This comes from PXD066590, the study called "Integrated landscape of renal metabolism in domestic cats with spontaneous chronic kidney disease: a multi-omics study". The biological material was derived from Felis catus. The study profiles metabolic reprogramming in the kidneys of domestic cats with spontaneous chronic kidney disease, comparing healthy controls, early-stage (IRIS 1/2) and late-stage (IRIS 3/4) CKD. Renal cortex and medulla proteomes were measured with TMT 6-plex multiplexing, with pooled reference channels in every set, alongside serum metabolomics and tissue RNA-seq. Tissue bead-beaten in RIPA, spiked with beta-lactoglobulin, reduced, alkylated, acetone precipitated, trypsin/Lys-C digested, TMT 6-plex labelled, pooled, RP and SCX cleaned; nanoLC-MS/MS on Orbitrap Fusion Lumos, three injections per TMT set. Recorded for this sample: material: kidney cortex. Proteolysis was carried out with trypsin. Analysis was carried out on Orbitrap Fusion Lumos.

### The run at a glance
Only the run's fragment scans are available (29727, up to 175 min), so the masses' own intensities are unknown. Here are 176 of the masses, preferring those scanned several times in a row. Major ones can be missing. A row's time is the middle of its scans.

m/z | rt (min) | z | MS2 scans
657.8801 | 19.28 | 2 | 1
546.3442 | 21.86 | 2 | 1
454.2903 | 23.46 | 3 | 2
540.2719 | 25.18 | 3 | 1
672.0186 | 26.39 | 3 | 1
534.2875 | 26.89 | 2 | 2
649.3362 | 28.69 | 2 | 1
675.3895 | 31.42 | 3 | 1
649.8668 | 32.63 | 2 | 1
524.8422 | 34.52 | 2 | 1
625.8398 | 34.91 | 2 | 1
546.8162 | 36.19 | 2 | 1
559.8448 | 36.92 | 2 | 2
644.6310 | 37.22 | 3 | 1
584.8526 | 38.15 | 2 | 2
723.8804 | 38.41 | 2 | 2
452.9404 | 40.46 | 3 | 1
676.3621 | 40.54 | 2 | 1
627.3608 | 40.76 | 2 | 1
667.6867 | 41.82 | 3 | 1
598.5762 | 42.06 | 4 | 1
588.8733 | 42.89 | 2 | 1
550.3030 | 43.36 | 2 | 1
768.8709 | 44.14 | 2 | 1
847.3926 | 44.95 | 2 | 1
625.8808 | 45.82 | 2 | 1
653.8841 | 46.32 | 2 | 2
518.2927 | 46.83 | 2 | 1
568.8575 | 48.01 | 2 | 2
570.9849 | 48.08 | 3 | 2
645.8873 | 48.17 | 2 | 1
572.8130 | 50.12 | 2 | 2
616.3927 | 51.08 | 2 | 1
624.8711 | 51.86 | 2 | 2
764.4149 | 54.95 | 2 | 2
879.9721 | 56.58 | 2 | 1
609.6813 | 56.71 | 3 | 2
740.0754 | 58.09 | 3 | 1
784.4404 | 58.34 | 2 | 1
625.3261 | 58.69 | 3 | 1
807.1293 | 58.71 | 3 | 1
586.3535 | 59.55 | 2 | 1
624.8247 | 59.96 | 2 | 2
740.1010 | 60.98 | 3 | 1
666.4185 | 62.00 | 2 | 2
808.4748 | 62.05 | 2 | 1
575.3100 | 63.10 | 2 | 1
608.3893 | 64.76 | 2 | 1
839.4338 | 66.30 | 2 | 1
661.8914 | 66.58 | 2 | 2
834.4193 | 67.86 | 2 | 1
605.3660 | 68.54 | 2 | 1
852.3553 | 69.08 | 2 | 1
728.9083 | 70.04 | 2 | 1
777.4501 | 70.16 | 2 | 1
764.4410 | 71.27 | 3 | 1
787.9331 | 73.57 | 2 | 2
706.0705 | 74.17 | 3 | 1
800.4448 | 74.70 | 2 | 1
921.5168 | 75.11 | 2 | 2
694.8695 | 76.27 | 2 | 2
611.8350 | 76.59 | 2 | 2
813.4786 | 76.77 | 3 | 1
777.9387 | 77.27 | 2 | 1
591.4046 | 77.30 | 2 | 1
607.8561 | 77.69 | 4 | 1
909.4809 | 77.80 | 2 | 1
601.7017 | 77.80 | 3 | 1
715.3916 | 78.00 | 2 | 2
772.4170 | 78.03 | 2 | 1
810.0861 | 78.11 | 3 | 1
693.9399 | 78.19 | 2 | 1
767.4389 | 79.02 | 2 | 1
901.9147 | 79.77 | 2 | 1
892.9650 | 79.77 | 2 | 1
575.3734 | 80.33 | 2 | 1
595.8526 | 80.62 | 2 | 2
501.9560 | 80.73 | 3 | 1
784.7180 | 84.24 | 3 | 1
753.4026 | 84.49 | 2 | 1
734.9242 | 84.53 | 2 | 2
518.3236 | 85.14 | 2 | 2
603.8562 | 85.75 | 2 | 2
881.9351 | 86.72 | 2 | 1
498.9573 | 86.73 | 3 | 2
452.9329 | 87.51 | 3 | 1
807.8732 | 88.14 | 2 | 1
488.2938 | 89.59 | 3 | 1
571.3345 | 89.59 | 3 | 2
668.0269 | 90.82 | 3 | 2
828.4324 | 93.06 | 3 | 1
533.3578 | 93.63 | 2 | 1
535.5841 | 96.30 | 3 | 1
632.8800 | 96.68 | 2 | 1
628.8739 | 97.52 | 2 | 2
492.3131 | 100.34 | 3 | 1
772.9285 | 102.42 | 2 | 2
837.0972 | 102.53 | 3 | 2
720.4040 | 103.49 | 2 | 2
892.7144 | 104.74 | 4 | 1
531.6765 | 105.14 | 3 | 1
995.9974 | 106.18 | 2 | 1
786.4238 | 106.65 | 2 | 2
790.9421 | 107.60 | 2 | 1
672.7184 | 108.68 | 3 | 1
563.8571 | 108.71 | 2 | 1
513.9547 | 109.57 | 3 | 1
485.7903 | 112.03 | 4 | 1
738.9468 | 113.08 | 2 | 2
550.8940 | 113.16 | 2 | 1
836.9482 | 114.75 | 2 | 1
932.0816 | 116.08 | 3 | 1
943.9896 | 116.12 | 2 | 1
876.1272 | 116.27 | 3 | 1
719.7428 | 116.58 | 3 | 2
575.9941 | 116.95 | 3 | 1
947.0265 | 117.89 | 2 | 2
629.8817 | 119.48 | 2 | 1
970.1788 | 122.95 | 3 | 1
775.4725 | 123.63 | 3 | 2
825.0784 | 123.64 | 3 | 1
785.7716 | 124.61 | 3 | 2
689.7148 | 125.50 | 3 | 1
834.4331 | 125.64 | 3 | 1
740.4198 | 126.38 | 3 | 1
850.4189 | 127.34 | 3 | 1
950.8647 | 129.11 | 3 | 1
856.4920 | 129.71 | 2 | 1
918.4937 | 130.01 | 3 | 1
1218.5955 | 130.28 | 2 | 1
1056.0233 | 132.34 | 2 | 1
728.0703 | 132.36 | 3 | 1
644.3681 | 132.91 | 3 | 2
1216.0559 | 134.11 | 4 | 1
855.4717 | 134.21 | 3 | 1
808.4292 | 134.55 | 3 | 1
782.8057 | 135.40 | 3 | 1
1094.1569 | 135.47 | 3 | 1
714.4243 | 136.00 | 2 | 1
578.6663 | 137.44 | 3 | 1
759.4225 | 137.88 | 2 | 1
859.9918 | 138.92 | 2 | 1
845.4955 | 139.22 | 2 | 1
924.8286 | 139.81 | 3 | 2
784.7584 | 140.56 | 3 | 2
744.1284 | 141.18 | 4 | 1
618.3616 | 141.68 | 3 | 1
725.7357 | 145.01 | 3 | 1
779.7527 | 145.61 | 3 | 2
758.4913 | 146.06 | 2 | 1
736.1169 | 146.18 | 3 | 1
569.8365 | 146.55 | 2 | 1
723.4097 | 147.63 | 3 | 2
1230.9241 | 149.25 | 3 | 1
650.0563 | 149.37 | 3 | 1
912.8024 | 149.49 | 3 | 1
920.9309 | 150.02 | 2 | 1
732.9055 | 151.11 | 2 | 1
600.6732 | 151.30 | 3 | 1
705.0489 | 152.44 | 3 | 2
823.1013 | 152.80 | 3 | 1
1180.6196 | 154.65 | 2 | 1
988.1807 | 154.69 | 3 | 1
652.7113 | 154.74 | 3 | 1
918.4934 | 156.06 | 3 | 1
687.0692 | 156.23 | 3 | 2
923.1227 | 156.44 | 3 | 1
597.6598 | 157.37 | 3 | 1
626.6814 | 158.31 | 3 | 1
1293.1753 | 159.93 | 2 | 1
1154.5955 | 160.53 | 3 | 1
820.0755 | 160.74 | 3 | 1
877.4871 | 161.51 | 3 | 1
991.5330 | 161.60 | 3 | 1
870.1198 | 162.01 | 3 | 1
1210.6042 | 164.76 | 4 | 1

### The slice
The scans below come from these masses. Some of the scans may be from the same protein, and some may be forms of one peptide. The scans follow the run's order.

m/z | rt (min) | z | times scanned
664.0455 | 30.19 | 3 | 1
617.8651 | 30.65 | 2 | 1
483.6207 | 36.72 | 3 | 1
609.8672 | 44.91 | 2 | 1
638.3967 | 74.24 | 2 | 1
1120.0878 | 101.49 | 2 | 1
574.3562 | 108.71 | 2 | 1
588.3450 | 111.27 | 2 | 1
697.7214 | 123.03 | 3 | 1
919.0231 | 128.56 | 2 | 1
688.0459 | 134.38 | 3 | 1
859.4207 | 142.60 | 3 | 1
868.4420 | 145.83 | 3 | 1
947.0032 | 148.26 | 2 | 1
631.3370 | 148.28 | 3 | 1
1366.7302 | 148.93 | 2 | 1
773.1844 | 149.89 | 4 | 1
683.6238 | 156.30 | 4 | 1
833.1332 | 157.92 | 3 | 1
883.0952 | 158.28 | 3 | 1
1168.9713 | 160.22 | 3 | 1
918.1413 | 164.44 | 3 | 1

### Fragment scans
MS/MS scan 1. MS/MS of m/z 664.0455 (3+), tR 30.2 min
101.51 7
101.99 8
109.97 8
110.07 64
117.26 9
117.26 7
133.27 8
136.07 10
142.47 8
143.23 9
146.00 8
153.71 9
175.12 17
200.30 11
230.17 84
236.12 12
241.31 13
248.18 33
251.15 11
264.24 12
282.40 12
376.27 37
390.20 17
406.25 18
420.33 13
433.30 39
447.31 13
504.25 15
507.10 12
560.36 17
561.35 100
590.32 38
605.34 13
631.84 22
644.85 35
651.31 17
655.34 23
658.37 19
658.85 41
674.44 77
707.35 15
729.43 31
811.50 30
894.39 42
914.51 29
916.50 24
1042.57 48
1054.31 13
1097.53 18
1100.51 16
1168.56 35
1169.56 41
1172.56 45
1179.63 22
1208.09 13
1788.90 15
Top hit: (+229.16)-LSIGEGQQHHLGGAK(+229.16) (confident, 99%)
Peak labels:
110.07	imm H
230.17	intact tag
251.15	int(HL)
376.27	y1
406.25	y6++
447.31	y2
561.35	y4
590.32	b9++
658.37	p-NH3+++
658.85	b10++
674.44	y5
729.43	b5
811.50	y6
914.51	b7
1042.57	b8
1179.63	b9

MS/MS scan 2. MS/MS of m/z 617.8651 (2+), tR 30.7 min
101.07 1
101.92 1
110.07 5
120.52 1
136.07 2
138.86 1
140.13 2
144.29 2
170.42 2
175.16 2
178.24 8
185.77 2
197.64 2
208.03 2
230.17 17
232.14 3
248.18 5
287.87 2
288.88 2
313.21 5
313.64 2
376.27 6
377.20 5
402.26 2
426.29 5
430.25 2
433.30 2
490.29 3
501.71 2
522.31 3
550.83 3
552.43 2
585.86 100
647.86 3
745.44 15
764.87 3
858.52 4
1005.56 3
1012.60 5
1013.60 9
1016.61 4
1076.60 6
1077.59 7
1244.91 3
Top hit: (+229.16)-M(+15.99)LPNTGK(+229.16) (probable, 90%)
Peak labels:
230.17	intact tag
376.27	y1
377.20	b1
426.29	b2-CH4SO
433.30	y2
490.29	b2
585.86	p-CH4SO++
745.44	y5
858.52	y6

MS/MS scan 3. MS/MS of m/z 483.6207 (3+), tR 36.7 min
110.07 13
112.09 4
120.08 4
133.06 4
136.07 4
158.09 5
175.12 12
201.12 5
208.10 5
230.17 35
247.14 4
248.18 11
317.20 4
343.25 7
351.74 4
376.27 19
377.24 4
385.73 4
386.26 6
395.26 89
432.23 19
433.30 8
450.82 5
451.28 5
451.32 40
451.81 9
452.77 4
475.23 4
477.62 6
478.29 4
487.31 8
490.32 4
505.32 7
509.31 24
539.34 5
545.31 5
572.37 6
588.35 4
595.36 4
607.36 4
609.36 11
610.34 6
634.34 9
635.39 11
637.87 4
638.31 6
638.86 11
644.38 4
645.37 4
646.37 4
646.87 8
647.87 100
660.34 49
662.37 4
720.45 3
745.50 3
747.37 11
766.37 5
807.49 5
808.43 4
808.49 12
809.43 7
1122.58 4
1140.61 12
Top hit: (+229.16)-SDLDSLK(+229.16)GR (confident, 99%)
Peak labels:
112.09	imm R-NH3
158.09	y1-NH3
175.12	y1
230.17	intact tag
317.20	b1
351.74	y4++
386.26	y5-H2O++
395.26	y5++
432.23	b2
452.77	y6++
477.62	p-H2O+++
509.31	y7++
545.31	b3
572.37	y3-NH3
609.36	b7++
637.87	b8++
660.34	b4
747.37	b5

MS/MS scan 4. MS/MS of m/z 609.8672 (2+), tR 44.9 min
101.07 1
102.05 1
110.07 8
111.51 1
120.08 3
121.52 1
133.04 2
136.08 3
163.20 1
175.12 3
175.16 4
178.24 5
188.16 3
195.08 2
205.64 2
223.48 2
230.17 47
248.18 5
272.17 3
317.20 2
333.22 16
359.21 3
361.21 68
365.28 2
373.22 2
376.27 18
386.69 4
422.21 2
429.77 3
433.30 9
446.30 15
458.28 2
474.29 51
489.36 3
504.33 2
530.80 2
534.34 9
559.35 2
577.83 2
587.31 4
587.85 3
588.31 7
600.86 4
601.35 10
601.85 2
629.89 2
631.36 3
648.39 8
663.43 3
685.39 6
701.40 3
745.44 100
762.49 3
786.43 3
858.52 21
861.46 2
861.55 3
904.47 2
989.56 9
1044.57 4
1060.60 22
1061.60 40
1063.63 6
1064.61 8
Against scan 2, the neutral mass is about 16.00 Da lighter. The peaks in common include scan 2's y1, y2, y5 and y6. Moved by the same mass: that scan's b1 to 361.21, b2 to 474.29.
Top hit: (+229.16)-MLPNTGK(+229.16) (confident, 99%)
Peak labels:
230.17	intact tag
333.22	a1
361.21	b1
373.22	y5++
376.27	y1
429.77	y6++
433.30	y2
446.30	a2
474.29	b2
534.34	y3
600.86	p-H2O++
601.35	p-NH3++
631.36	y4-NH3
648.39	y4
685.39	b4
745.44	y5
786.43	b5
858.52	y6

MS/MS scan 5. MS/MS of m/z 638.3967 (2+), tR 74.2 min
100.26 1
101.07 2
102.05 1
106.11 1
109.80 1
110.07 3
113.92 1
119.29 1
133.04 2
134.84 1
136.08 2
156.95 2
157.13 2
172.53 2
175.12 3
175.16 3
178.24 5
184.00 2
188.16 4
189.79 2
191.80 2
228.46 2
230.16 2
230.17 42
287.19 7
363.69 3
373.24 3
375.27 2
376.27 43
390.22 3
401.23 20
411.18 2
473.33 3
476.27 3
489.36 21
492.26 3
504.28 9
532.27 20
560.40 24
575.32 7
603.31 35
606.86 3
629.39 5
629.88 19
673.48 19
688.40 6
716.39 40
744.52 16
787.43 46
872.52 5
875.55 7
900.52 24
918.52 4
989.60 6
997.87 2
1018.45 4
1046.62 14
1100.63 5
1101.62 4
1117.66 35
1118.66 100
Top hit: (+229.16)-GNMALAIK(+229.16) (confident, 99%)
Peak labels:
230.17	intact tag
287.19	b1
373.24	a2
376.27	y1
401.23	b2
489.36	y2
504.28	a3
532.27	b3
560.40	y3
575.32	a4
603.31	b4
629.39	p-H2O++
629.88	p-NH3++
673.48	y4
688.40	a5
716.39	b5
744.52	y5
787.43	b6
872.52	a7
875.55	y6
900.52	b7
989.60	y7

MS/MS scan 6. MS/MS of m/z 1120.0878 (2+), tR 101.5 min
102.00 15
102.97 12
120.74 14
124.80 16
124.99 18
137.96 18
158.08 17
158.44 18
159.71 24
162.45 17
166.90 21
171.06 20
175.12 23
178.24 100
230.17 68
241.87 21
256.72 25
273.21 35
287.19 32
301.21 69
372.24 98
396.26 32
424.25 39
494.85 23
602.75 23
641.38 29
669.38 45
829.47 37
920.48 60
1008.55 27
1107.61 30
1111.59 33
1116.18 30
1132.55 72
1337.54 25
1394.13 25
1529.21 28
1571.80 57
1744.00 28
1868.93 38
Top hit: (+229.16)-AAPAEPLEVPDSTATGGLASR (probable, 90%)
Peak labels:
175.12	y1
230.17	intact tag
273.21	a1
301.21	b1
372.24	b2
641.38	a5
669.38	b5
920.48	y10
1008.55	b8
1107.61	b9
1132.55	y12

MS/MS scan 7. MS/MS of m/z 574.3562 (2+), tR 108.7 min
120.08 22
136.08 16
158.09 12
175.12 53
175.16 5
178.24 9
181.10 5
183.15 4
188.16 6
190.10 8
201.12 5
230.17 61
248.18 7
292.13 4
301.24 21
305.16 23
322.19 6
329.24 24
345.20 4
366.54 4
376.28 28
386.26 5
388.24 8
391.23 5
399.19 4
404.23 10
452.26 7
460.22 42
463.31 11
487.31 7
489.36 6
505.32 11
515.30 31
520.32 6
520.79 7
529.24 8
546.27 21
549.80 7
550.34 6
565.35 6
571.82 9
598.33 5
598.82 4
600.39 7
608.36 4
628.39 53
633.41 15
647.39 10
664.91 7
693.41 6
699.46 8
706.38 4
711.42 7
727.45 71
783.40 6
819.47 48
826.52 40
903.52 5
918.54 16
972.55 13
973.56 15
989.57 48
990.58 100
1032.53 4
Top hit: (+229.16)-VGEIVVFR (confident, 99%)
Peak labels:
120.08	imm F
158.09	y1-NH3
175.12	y1
230.17	intact tag
301.24	a1
305.16	y2-NH3
322.19	y2
329.24	b1
386.26	b2
404.23	y3-NH3
487.31	a3
515.30	b3
520.32	y4
565.35	p-H2O++
600.39	a4
628.39	b4
633.41	y5
699.46	a5
727.45	b5
819.47	y7
826.52	b6

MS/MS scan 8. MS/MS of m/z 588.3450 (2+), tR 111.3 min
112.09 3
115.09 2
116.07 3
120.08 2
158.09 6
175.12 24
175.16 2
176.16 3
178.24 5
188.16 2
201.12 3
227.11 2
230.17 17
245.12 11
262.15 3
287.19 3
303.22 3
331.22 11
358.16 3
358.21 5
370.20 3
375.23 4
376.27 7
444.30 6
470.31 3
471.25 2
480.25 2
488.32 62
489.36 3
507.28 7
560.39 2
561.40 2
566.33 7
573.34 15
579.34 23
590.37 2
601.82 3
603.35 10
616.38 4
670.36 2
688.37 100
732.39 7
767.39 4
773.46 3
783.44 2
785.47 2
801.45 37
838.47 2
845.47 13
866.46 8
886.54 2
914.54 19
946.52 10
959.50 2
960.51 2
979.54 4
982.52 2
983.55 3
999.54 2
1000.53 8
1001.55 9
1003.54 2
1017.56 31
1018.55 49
Top hit: (+229.16)-TLEDILSR (confident, 99%)
Peak labels:
112.09	imm R-NH3
158.09	y1-NH3
175.12	y1
201.12	int(LS)
230.17	intact tag
245.12	y2-NH3
262.15	y2
303.22	a1
331.22	b1
358.16	int(LED)
358.21	y3-NH3
375.23	y3
444.30	b2
470.31	y4-H2O
471.25	int(LEDI)
488.32	y4
573.34	b3
579.34	p-H2O++
603.35	y5
670.36	b4-H2O
688.37	b4
732.39	y6
773.46	a5
783.44	b5-H2O
801.45	b5
845.47	y7
886.54	a6
914.54	b6
983.55	b7-H2O

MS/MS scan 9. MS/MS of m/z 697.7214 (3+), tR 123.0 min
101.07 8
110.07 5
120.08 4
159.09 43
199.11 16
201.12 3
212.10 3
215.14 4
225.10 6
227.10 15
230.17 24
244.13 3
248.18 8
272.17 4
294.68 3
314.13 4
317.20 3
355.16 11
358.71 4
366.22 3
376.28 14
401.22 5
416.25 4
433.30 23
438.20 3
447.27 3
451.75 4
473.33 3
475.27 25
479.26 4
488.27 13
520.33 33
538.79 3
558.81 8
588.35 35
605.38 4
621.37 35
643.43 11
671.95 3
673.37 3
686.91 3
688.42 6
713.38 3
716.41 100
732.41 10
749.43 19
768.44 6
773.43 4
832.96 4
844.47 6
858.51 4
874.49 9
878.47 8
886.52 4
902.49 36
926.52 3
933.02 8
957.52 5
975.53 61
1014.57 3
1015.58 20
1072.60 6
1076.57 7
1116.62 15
Top hit: (+229.16)-SSALQWLTPEQTSGK(+229.16) (confident, 99%)
Peak labels:
101.07	imm Q
159.09	imm W
199.11	int(TP)
215.14	int(LT)
227.10	int(PE)
230.17	intact tag
317.20	b1
355.16	int(PEQ)
366.22	y5-H2O++
376.28	y1
401.22	int(WLT)
433.30	y2
447.27	a3
475.27	b3
479.26	y7-H2O++
488.27	y7++
520.33	y3
538.79	y8++
588.35	b4
621.37	y4
688.42	a5
716.41	b5
732.41	y5-NH3
749.43	y5
844.47	y13++
874.49	a6
878.47	y6
902.49	b6
957.52	y7-H2O
975.53	y7
1015.58	b7
1076.57	y8
1116.62	b8

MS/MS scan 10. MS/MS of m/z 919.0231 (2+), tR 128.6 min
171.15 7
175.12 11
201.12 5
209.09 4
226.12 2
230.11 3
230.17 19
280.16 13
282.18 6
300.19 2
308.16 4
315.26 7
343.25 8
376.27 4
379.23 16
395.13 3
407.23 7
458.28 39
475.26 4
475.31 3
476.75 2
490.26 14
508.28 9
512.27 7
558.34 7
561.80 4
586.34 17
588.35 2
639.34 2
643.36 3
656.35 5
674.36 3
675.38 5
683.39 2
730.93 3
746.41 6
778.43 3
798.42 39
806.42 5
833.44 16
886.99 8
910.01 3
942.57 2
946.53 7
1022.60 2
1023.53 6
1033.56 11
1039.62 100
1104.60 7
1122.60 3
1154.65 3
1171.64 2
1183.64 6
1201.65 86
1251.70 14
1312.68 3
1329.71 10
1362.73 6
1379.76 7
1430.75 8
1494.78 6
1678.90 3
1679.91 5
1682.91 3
Top hit: (+229.16)-LDQPDPGAVATAAILR (confident, 99%)
Peak labels:
175.12	y1
226.12	int(QP)
230.17	intact tag
315.26	a1
343.25	b1
458.28	b2
558.34	a3
586.34	b3
683.39	b4
798.42	b5
910.01	p-H2O++
942.57	y10
1022.60	y11-NH3
1023.53	b8
1039.62	y11
1122.60	b9
1154.65	y12
1251.70	y13
1362.73	y14-NH3
1379.76	y14
1494.78	y15

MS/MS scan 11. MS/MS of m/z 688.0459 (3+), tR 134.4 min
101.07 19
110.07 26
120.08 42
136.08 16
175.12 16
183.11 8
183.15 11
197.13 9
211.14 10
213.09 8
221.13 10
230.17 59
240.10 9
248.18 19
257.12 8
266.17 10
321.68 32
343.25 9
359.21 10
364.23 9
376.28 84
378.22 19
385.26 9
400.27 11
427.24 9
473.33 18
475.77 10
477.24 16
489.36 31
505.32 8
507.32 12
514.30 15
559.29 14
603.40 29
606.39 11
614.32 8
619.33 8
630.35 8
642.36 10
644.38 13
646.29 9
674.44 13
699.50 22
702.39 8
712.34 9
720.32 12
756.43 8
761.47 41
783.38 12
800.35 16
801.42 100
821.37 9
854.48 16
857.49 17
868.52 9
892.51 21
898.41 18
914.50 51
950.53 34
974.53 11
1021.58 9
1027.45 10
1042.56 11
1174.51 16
Top hit: (+229.16)-EEAELIQQMSANIK(+229.16) (confident, 99%)
Peak labels:
101.07	imm Q
230.17	intact tag
359.21	b1
376.28	y1
489.36	y2
559.29	b3
603.40	y3
674.44	y4
761.47	y5
801.42	b5
892.51	y6
914.50	b6
1042.56	b7

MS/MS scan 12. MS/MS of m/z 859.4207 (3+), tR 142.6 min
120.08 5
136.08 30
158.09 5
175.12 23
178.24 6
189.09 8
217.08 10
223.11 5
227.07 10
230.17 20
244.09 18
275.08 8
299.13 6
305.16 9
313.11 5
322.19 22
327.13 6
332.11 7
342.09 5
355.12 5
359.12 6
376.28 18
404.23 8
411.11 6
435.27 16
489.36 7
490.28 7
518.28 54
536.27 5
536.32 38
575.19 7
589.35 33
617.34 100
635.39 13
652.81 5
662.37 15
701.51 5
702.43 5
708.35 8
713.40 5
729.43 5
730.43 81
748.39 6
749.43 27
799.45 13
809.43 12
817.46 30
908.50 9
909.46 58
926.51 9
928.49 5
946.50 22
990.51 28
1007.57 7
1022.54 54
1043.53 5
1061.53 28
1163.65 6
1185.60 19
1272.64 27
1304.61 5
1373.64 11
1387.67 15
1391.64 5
Top hit: (+229.16)-SSNVLSEDQDSYLC(+57.02)NVTLFR (confident, 99%)
Peak labels:
120.08	imm F
136.08	imm Y
158.09	y1-NH3
175.12	y1
189.09	int(SE-CO)
217.08	int(SE)
230.17	intact tag
244.09	int(DQ)
275.08	int(C(+57.02)N)
305.16	y2-NH3
322.19	y2
332.11	int(SED)
359.12	int(DQD)
404.23	b2
435.27	y3
490.28	a3
518.28	b3
536.32	y4
589.35	a4
617.34	b4
635.39	y5
702.43	a5
713.40	b5-NH3
730.43	b5
749.43	y6
799.45	b6-H2O
817.46	b6
909.46	y7
928.49	b7-H2O
946.50	b7
1022.54	y8
1043.53	b8-H2O
1061.53	b8
1185.60	y9
1272.64	y10
1304.61	b10
1373.64	b11-H2O
1387.67	y11
1391.64	b11
Looks chimeric with: (+229.16)-GM(+15.99)SLNLEPDNVGVVVFGNDK(+229.16)/3 at m/z 860.12, with y1 376.28, y4 662.37, b5 748.39, y5 809.43, y6 908.50, b7 990.51, y7 1007.57, y9 1163.65

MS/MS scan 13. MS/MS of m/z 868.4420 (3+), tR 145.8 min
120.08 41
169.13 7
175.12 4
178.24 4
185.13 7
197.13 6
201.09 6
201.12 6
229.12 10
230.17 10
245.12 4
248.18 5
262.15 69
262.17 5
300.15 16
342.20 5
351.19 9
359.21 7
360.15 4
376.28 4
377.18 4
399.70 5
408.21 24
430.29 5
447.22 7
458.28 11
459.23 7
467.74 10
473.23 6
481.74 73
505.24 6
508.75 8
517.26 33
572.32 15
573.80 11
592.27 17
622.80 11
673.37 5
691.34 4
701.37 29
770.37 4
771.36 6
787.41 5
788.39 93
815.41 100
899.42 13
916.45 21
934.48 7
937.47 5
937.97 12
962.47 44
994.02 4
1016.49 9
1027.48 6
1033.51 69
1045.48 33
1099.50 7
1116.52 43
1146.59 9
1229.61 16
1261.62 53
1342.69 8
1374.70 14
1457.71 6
Top hit: (+229.16)-EVNENFAIDLIAEQPVSGADSR (confident, 99%)
Peak labels:
120.08	imm F
169.13	int(PV-CO)
175.12	y1
185.13	int(AI)
197.13	int(PV)
201.09	int(AE)
201.12	int(ID-CO)
229.12	int(ID)
230.17	intact tag
245.12	y2-NH3
262.15	y2
300.15	int(AID)
342.20	int(IDL)
359.21	b1
360.15	y3-NH3
377.18	y3
430.29	a2
447.22	int(FAID)
458.28	b2
505.24	y5
572.32	b3
592.27	y6
673.37	a4
691.34	y7
701.37	b4
770.37	y8-H2O
771.36	y8-NH3
787.41	a5
788.39	y8
815.41	b5
899.42	y9-NH3
916.45	y9
934.48	a6
962.47	b6
1016.49	y19++
1027.48	y10-H2O
1033.51	b7
1045.48	y10
1099.50	y11-NH3
1116.52	y11
1146.59	b8
1229.61	y12
1261.62	b9
1342.69	y13
1374.70	b10
1457.71	y14

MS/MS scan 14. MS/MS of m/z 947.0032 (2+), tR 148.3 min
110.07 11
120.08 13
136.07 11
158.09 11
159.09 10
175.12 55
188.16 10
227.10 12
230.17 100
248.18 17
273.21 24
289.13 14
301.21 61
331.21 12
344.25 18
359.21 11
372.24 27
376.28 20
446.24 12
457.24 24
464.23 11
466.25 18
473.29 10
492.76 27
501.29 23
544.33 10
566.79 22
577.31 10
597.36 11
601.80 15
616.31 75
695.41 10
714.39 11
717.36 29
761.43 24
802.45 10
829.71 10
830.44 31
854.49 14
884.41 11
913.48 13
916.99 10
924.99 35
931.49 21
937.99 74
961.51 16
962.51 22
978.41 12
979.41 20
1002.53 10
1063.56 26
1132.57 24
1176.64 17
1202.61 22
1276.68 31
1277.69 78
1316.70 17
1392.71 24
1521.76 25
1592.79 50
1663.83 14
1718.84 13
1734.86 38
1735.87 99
Top hit: (+229.16)-AAEDTLTAEALLSAMR as its M+1 isotope (confident, 99%)
Peak labels:
158.09	y1-NH3
175.12	y1
230.17	intact tag
273.21	a1
289.13	y2-NH3
301.21	b1
344.25	a2
372.24	b2
464.23	y4
473.29	a3
501.29	b3
577.31	y5
616.31	b4
717.36	b5
761.43	y7
802.45	a6
830.44	b6
913.48	b7-H2O
931.49	b7
937.99	p-NH3++
961.51	y9
962.51	y9 M+1
1002.53	b8
1202.61	b10
1276.68	y12
1277.69	y12 M+1

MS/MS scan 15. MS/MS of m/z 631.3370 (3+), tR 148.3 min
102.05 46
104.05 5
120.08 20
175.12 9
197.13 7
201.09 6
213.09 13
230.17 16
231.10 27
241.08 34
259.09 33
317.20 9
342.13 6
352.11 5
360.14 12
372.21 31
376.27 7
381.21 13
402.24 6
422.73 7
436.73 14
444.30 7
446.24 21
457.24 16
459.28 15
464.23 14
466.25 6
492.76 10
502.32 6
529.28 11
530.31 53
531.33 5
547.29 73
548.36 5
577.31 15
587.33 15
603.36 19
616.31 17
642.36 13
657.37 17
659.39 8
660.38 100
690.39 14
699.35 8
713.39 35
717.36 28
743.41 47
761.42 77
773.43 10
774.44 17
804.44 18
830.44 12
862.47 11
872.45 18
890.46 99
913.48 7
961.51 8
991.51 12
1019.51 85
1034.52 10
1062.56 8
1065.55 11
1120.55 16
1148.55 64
Top hit: (+229.16)-AAEDTLTAEALLSAMR (confident, 99%)
Peak labels:
102.05	imm E
104.05	imm M
175.12	y1
230.17	intact tag
372.21	y7-H2O++
381.21	y7++
436.73	y8-H2O++
464.23	y4
577.31	y5
616.31	b4
690.39	y6
699.35	b5-H2O
717.36	b5
761.42	y7
830.44	b6
890.46	y8
913.48	b7-H2O
961.51	y9
1062.56	y10

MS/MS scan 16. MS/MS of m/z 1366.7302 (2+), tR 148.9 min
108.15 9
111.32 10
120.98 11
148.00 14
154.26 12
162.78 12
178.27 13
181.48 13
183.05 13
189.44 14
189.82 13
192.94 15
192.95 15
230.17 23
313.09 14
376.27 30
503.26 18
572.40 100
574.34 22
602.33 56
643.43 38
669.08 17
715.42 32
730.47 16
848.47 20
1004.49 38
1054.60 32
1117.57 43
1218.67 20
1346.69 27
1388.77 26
Top hit: (+229.16)-DGTVLC(+57.02)ELIN(+0.98)GLYPEGQAPVK(+229.16) (probable, 90%)
Peak labels:
230.17	intact tag
376.27	y1
503.26	b3
572.40	y3
574.34	a4
602.33	b4
643.43	y4
715.42	b5
1004.49	b7
1054.60	y8
1117.57	b8

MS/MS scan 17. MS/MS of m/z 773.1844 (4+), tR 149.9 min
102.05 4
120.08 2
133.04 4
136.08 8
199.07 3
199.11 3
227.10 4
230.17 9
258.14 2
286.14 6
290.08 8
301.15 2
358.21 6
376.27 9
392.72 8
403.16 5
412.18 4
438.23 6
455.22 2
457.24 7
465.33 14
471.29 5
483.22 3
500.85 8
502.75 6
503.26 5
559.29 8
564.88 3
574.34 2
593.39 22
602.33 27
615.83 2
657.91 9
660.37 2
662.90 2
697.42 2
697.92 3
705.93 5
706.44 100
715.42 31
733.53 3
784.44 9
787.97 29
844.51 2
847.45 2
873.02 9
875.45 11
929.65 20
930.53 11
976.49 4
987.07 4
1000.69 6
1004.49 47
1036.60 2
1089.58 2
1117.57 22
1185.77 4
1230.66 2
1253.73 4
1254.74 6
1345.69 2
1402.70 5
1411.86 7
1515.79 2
Compared with scan 16, the neutral mass is about 357.26 Da heavier. The peaks in common include scan 16's b3, b4, b5, b7, b8 and y1. Shifted by that mass: scan 16's y3 to 929.65 (y4 here), y4 to 1000.69 (y5 here), y8 to 1411.86 (y9 here).
Top hit: (+229.16)-DGTVLC(+57.02)ELIN(+0.98)GLYPEGQAPVK(+229.16)K(+229.16) (confident, 99%)
Peak labels:
102.05	imm E
133.04	imm C(cam)
136.08	imm Y
199.11	int(PE-CO)
227.10	int(PE)
230.17	intact tag
258.14	int(GTV)
286.14	int(IN(+0.98)G)
290.08	int(C(+57.02)E)
376.27	y1
403.16	int(LC(+57.02)E)
412.18	int(PEGQ)
465.33	y4++
471.29	y9+++
483.22	int(PEGQA)
500.85	y5++
503.26	b3
564.88	y6++
574.34	a4
593.39	y7++
602.33	b4
657.91	y8++
697.42	y9-H2O++
697.92	y9-NH3++
706.44	y9++
715.42	b5
733.53	y2
787.97	y10++
844.51	y11++
847.45	a6
873.02	y12++
875.45	b6
929.65	y4
930.53	y13++
976.49	a7
987.07	y14++
1000.69	y5
1004.49	b7
1089.58	a8
1117.57	b8
1185.77	y7
1230.66	b9
1345.69	b10
1402.70	b11
1411.86	y9
1515.79	b12

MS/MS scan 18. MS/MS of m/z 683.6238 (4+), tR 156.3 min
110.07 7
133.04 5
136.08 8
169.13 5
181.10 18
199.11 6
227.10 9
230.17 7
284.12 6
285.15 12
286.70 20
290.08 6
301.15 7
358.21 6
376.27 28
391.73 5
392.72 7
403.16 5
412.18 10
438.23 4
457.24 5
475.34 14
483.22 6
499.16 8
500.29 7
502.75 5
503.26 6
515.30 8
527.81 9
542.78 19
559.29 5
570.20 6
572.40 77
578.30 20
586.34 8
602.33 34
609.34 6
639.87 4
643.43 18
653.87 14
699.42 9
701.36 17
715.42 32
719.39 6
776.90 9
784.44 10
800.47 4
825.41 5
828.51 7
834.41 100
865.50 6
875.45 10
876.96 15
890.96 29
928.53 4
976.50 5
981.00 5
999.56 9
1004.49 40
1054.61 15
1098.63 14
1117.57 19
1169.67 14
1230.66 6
Relative to scan 16, the neutral mass is about 0.98 Da lighter. Shared peaks include that scan's b4, b5, b7, b8, y1, y3, y4 and y8.
Top hit: (+229.16)-DGTVLC(+57.02)ELINGLYPEGQAPVK(+229.16) (confident, 99%)
Peak labels:
133.04	imm C(cam)
136.08	imm Y
199.11	int(PE-CO)
227.10	int(PE)
230.17	intact tag
284.12	int(PEG)
285.15	int(ING)
286.70	y3++
290.08	int(C(+57.02)E)
376.27	y1
403.16	int(LC(+57.02)E)
412.18	int(PEGQ)
475.34	y2
483.22	int(PEGQA)
503.26	b3
527.81	y8++
572.40	y3
602.33	b4
609.34	y9++
643.43	y4
715.42	b5
828.51	y6
875.45	b6
976.50	a7
1004.49	b7
1054.61	y8
1117.57	b8
1230.66	b9

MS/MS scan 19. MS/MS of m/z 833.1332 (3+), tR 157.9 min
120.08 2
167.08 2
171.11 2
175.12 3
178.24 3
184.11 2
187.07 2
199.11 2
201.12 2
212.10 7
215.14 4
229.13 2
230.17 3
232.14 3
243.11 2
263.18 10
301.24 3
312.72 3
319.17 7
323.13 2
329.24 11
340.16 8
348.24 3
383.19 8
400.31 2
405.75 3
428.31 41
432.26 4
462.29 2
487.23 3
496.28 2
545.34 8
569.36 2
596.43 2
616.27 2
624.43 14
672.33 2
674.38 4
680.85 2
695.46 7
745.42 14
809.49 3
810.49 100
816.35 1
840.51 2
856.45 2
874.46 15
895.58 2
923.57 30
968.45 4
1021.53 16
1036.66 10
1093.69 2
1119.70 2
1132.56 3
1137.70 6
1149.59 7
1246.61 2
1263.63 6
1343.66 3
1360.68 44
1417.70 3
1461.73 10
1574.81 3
Top hit: (+229.16)-VVPVADIITPNQFEAELLSGR (confident, 99%)
Peak labels:
120.08	imm F
171.11	int(VA)
175.12	y1
184.11	int(PN-CO)
187.07	int(AD)
199.11	int(TP)
201.12	int(LS)
212.10	int(PN)
215.14	int(IT)
230.17	intact tag
232.14	y2
243.11	int(NQ)
301.24	a1
319.17	y3
329.24	b1
340.16	int(PNQ)
383.19	int(PVAD)
400.31	a2
428.31	b2
432.26	y4
487.23	int(PNQF)
496.28	int(PVADI)
545.34	y5
596.43	a4
616.27	int(PNQFE)
624.43	b4
672.33	y12-NH3++
674.38	y6
680.85	y12++
695.46	b5
745.42	y7
810.49	b6
856.45	y8-H2O
874.46	y8
895.58	a7
923.57	b7
1021.53	y9
1036.66	b8
1119.70	b9-H2O
1132.56	y10-NH3
1137.70	b9
1149.59	y10
1246.61	y11-NH3
1263.63	y11
1343.66	y12-NH3
1360.68	y12
1461.73	y13
1574.81	y14

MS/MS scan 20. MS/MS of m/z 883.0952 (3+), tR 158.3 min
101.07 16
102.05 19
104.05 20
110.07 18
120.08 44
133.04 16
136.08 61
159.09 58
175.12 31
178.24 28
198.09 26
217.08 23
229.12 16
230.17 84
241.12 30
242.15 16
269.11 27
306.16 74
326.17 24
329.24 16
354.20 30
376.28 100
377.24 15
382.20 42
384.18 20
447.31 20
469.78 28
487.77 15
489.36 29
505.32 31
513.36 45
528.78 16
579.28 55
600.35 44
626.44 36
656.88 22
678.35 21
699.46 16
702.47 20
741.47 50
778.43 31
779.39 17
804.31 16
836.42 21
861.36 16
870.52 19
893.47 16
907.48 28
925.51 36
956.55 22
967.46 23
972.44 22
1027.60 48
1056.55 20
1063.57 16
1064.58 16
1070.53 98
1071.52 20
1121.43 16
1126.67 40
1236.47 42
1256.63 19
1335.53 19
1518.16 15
Top hit: (+229.16)-IGILDQSAVWVDEMNYYDMR (confident, 99%)
Peak labels:
101.07	imm Q
102.05	imm E
104.05	imm M
136.08	imm Y
159.09	imm W
175.12	y1
230.17	intact tag
306.16	y2
513.36	b3
626.44	b4
741.47	b5
861.36	y6
956.55	b7
1027.60	b8
1121.43	y8
1126.67	b9
1236.47	y9
1335.53	y10

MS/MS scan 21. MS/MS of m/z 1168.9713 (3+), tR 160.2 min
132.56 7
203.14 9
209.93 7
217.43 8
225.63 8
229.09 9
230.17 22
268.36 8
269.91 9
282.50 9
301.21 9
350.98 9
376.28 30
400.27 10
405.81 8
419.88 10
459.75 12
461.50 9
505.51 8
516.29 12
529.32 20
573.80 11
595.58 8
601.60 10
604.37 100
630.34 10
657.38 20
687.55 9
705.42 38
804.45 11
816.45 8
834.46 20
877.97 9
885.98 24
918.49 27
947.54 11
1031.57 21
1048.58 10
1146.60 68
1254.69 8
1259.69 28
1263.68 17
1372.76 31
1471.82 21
Top hit: (+229.16)-AVEQFGGIDILVNNASAISLTNTLETPMK(+229.16) (confident, 99%)
Peak labels:
229.09	int(NN)
230.17	intact tag
301.21	b1
376.28	y1
400.27	b2
516.29	y7-NH3++
529.32	b3
604.37	y3
657.38	b4
705.42	y4
804.45	b5
816.45	y5-H2O
834.46	y5
918.49	b7
947.54	y6
1031.57	b8
1048.58	y7
1146.60	b9
1259.69	b10
1263.68	y9
1372.76	b11
1471.82	b12

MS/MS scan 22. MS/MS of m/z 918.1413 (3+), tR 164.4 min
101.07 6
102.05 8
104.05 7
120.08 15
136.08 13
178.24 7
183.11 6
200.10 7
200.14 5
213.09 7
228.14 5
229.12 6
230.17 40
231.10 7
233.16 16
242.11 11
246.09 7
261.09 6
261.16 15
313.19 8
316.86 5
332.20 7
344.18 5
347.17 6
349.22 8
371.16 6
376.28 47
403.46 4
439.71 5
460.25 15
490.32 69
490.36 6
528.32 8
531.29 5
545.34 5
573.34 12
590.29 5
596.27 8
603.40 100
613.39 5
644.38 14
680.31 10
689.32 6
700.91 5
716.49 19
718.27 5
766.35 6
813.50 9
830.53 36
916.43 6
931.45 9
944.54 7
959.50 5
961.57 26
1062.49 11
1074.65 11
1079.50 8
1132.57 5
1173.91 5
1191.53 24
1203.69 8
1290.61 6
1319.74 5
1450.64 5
Top hit: LFAQLAGDDMEVSATELMNILNK(+229.16) (confident, 99%)
Peak labels:
101.07	imm Q
102.05	imm E
104.05	imm M
120.08	imm F
200.10	int(AQ)
200.14	int(NI-CO)
213.09	int(TE-H2O)
228.14	int(NI)
229.12	int(EV)
230.17	intact tag
231.10	int(TE)
233.16	a2
246.09	int(MN)
261.09	int(ME)
261.16	b2
313.19	int(AQL)
332.20	b3
344.18	int(TEL)
347.17	int(FAQ)
376.28	y1
460.25	b4
490.32	y2
545.34	a5
573.34	b5
603.40	y3
644.38	b6
716.49	y4
813.50	y5-NH3
830.53	y5
931.45	b9
944.54	y6-NH3
961.57	y6
1062.49	b10
1074.65	y7
1191.53	b11
1203.69	y8
1290.61	b12

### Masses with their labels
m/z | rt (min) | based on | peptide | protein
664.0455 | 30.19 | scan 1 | (+229.16)-LSIGEGQQHHLGGAK(+229.16) | FGG
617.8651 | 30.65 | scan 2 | (+229.16)-M(+15.99)LPNTGK(+229.16) | HSDL2
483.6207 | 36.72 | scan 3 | (+229.16)-SDLDSLK(+229.16)GR | TKFC
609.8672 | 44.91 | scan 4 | (+229.16)-MLPNTGK(+229.16) | HSDL2
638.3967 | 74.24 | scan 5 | (+229.16)-GNMALAIK(+229.16) | HSDL2
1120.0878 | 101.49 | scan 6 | (+229.16)-AAPAEPLEVPDSTATGGLASR | TKFC
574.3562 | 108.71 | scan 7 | (+229.16)-VGEIVVFR | SEC11A
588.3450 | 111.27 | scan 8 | (+229.16)-TLEDILSR | FGG
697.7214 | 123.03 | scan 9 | (+229.16)-SSALQWLTPEQTSGK(+229.16) | LTA4H
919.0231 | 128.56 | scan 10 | (+229.16)-LDQPDPGAVATAAILR | TKFC
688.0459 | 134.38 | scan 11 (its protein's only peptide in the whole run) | (+229.16)-EEAELIQQMSANIK(+229.16) | TMEM120B (rests on one peptide)
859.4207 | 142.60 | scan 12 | (+229.16)-SSNVLSEDQDSYLC(+57.02)NVTLFR | ATP6V1C1
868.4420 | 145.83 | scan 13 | (+229.16)-EVNENFAIDLIAEQPVSGADSR | NDUFS6
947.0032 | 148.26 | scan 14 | (+229.16)-AAEDTLTAEALLSAMR as its M+1 isotope | SLC22A12
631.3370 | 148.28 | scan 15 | (+229.16)-AAEDTLTAEALLSAMR | SLC22A12
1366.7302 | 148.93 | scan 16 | (+229.16)-DGTVLC(+57.02)ELIN(+0.98)GLYPEGQAPVK(+229.16) | TAGLN2
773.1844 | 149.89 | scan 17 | (+229.16)-DGTVLC(+57.02)ELIN(+0.98)GLYPEGQAPVK(+229.16)K(+229.16) | TAGLN2
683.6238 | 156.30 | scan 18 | (+229.16)-DGTVLC(+57.02)ELINGLYPEGQAPVK(+229.16) | TAGLN2
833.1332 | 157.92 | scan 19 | (+229.16)-VVPVADIITPNQFEAELLSGR | PDXK
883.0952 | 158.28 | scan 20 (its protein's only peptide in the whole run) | (+229.16)-IGILDQSAVWVDEMNYYDMR | EXOC2 (rests on one peptide)
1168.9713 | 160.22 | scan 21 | (+229.16)-AVEQFGGIDILVNNASAISLTNTLETPMK(+229.16) | HSDL2
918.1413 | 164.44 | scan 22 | LFAQLAGDDMEVSATELMNILNK(+229.16) | PCYOX1

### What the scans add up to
- Scans 1 and 8: 2 peptides of Fibrinogen C-terminal domain-containing protein (FGG, A0ABI7YZQ5). These scans cover residues 68-75 and 429-443 of its 448 residues.
- Scans 2, 4, 5 and 21: 3 peptides of Hydroxysteroid dehydrogenase-like protein 2 (HSDL2, A0ABI7WY11). These scans cover residues 1-7, 88-116 and 399-406 of its 418 residues.
- Scans 3, 6 and 10: 3 peptides of Triokinase/FMN cyclase (TKFC, A0ABI8ABE6). These scans cover residues 40-48, 352-372 and 552-567 of its 578 residues.
- Scans 16, 17 and 18: 2 peptides of Transgelin (TAGLN2, A0ABI7XMM5). These scans cover residues 126-147 of its 267 residues.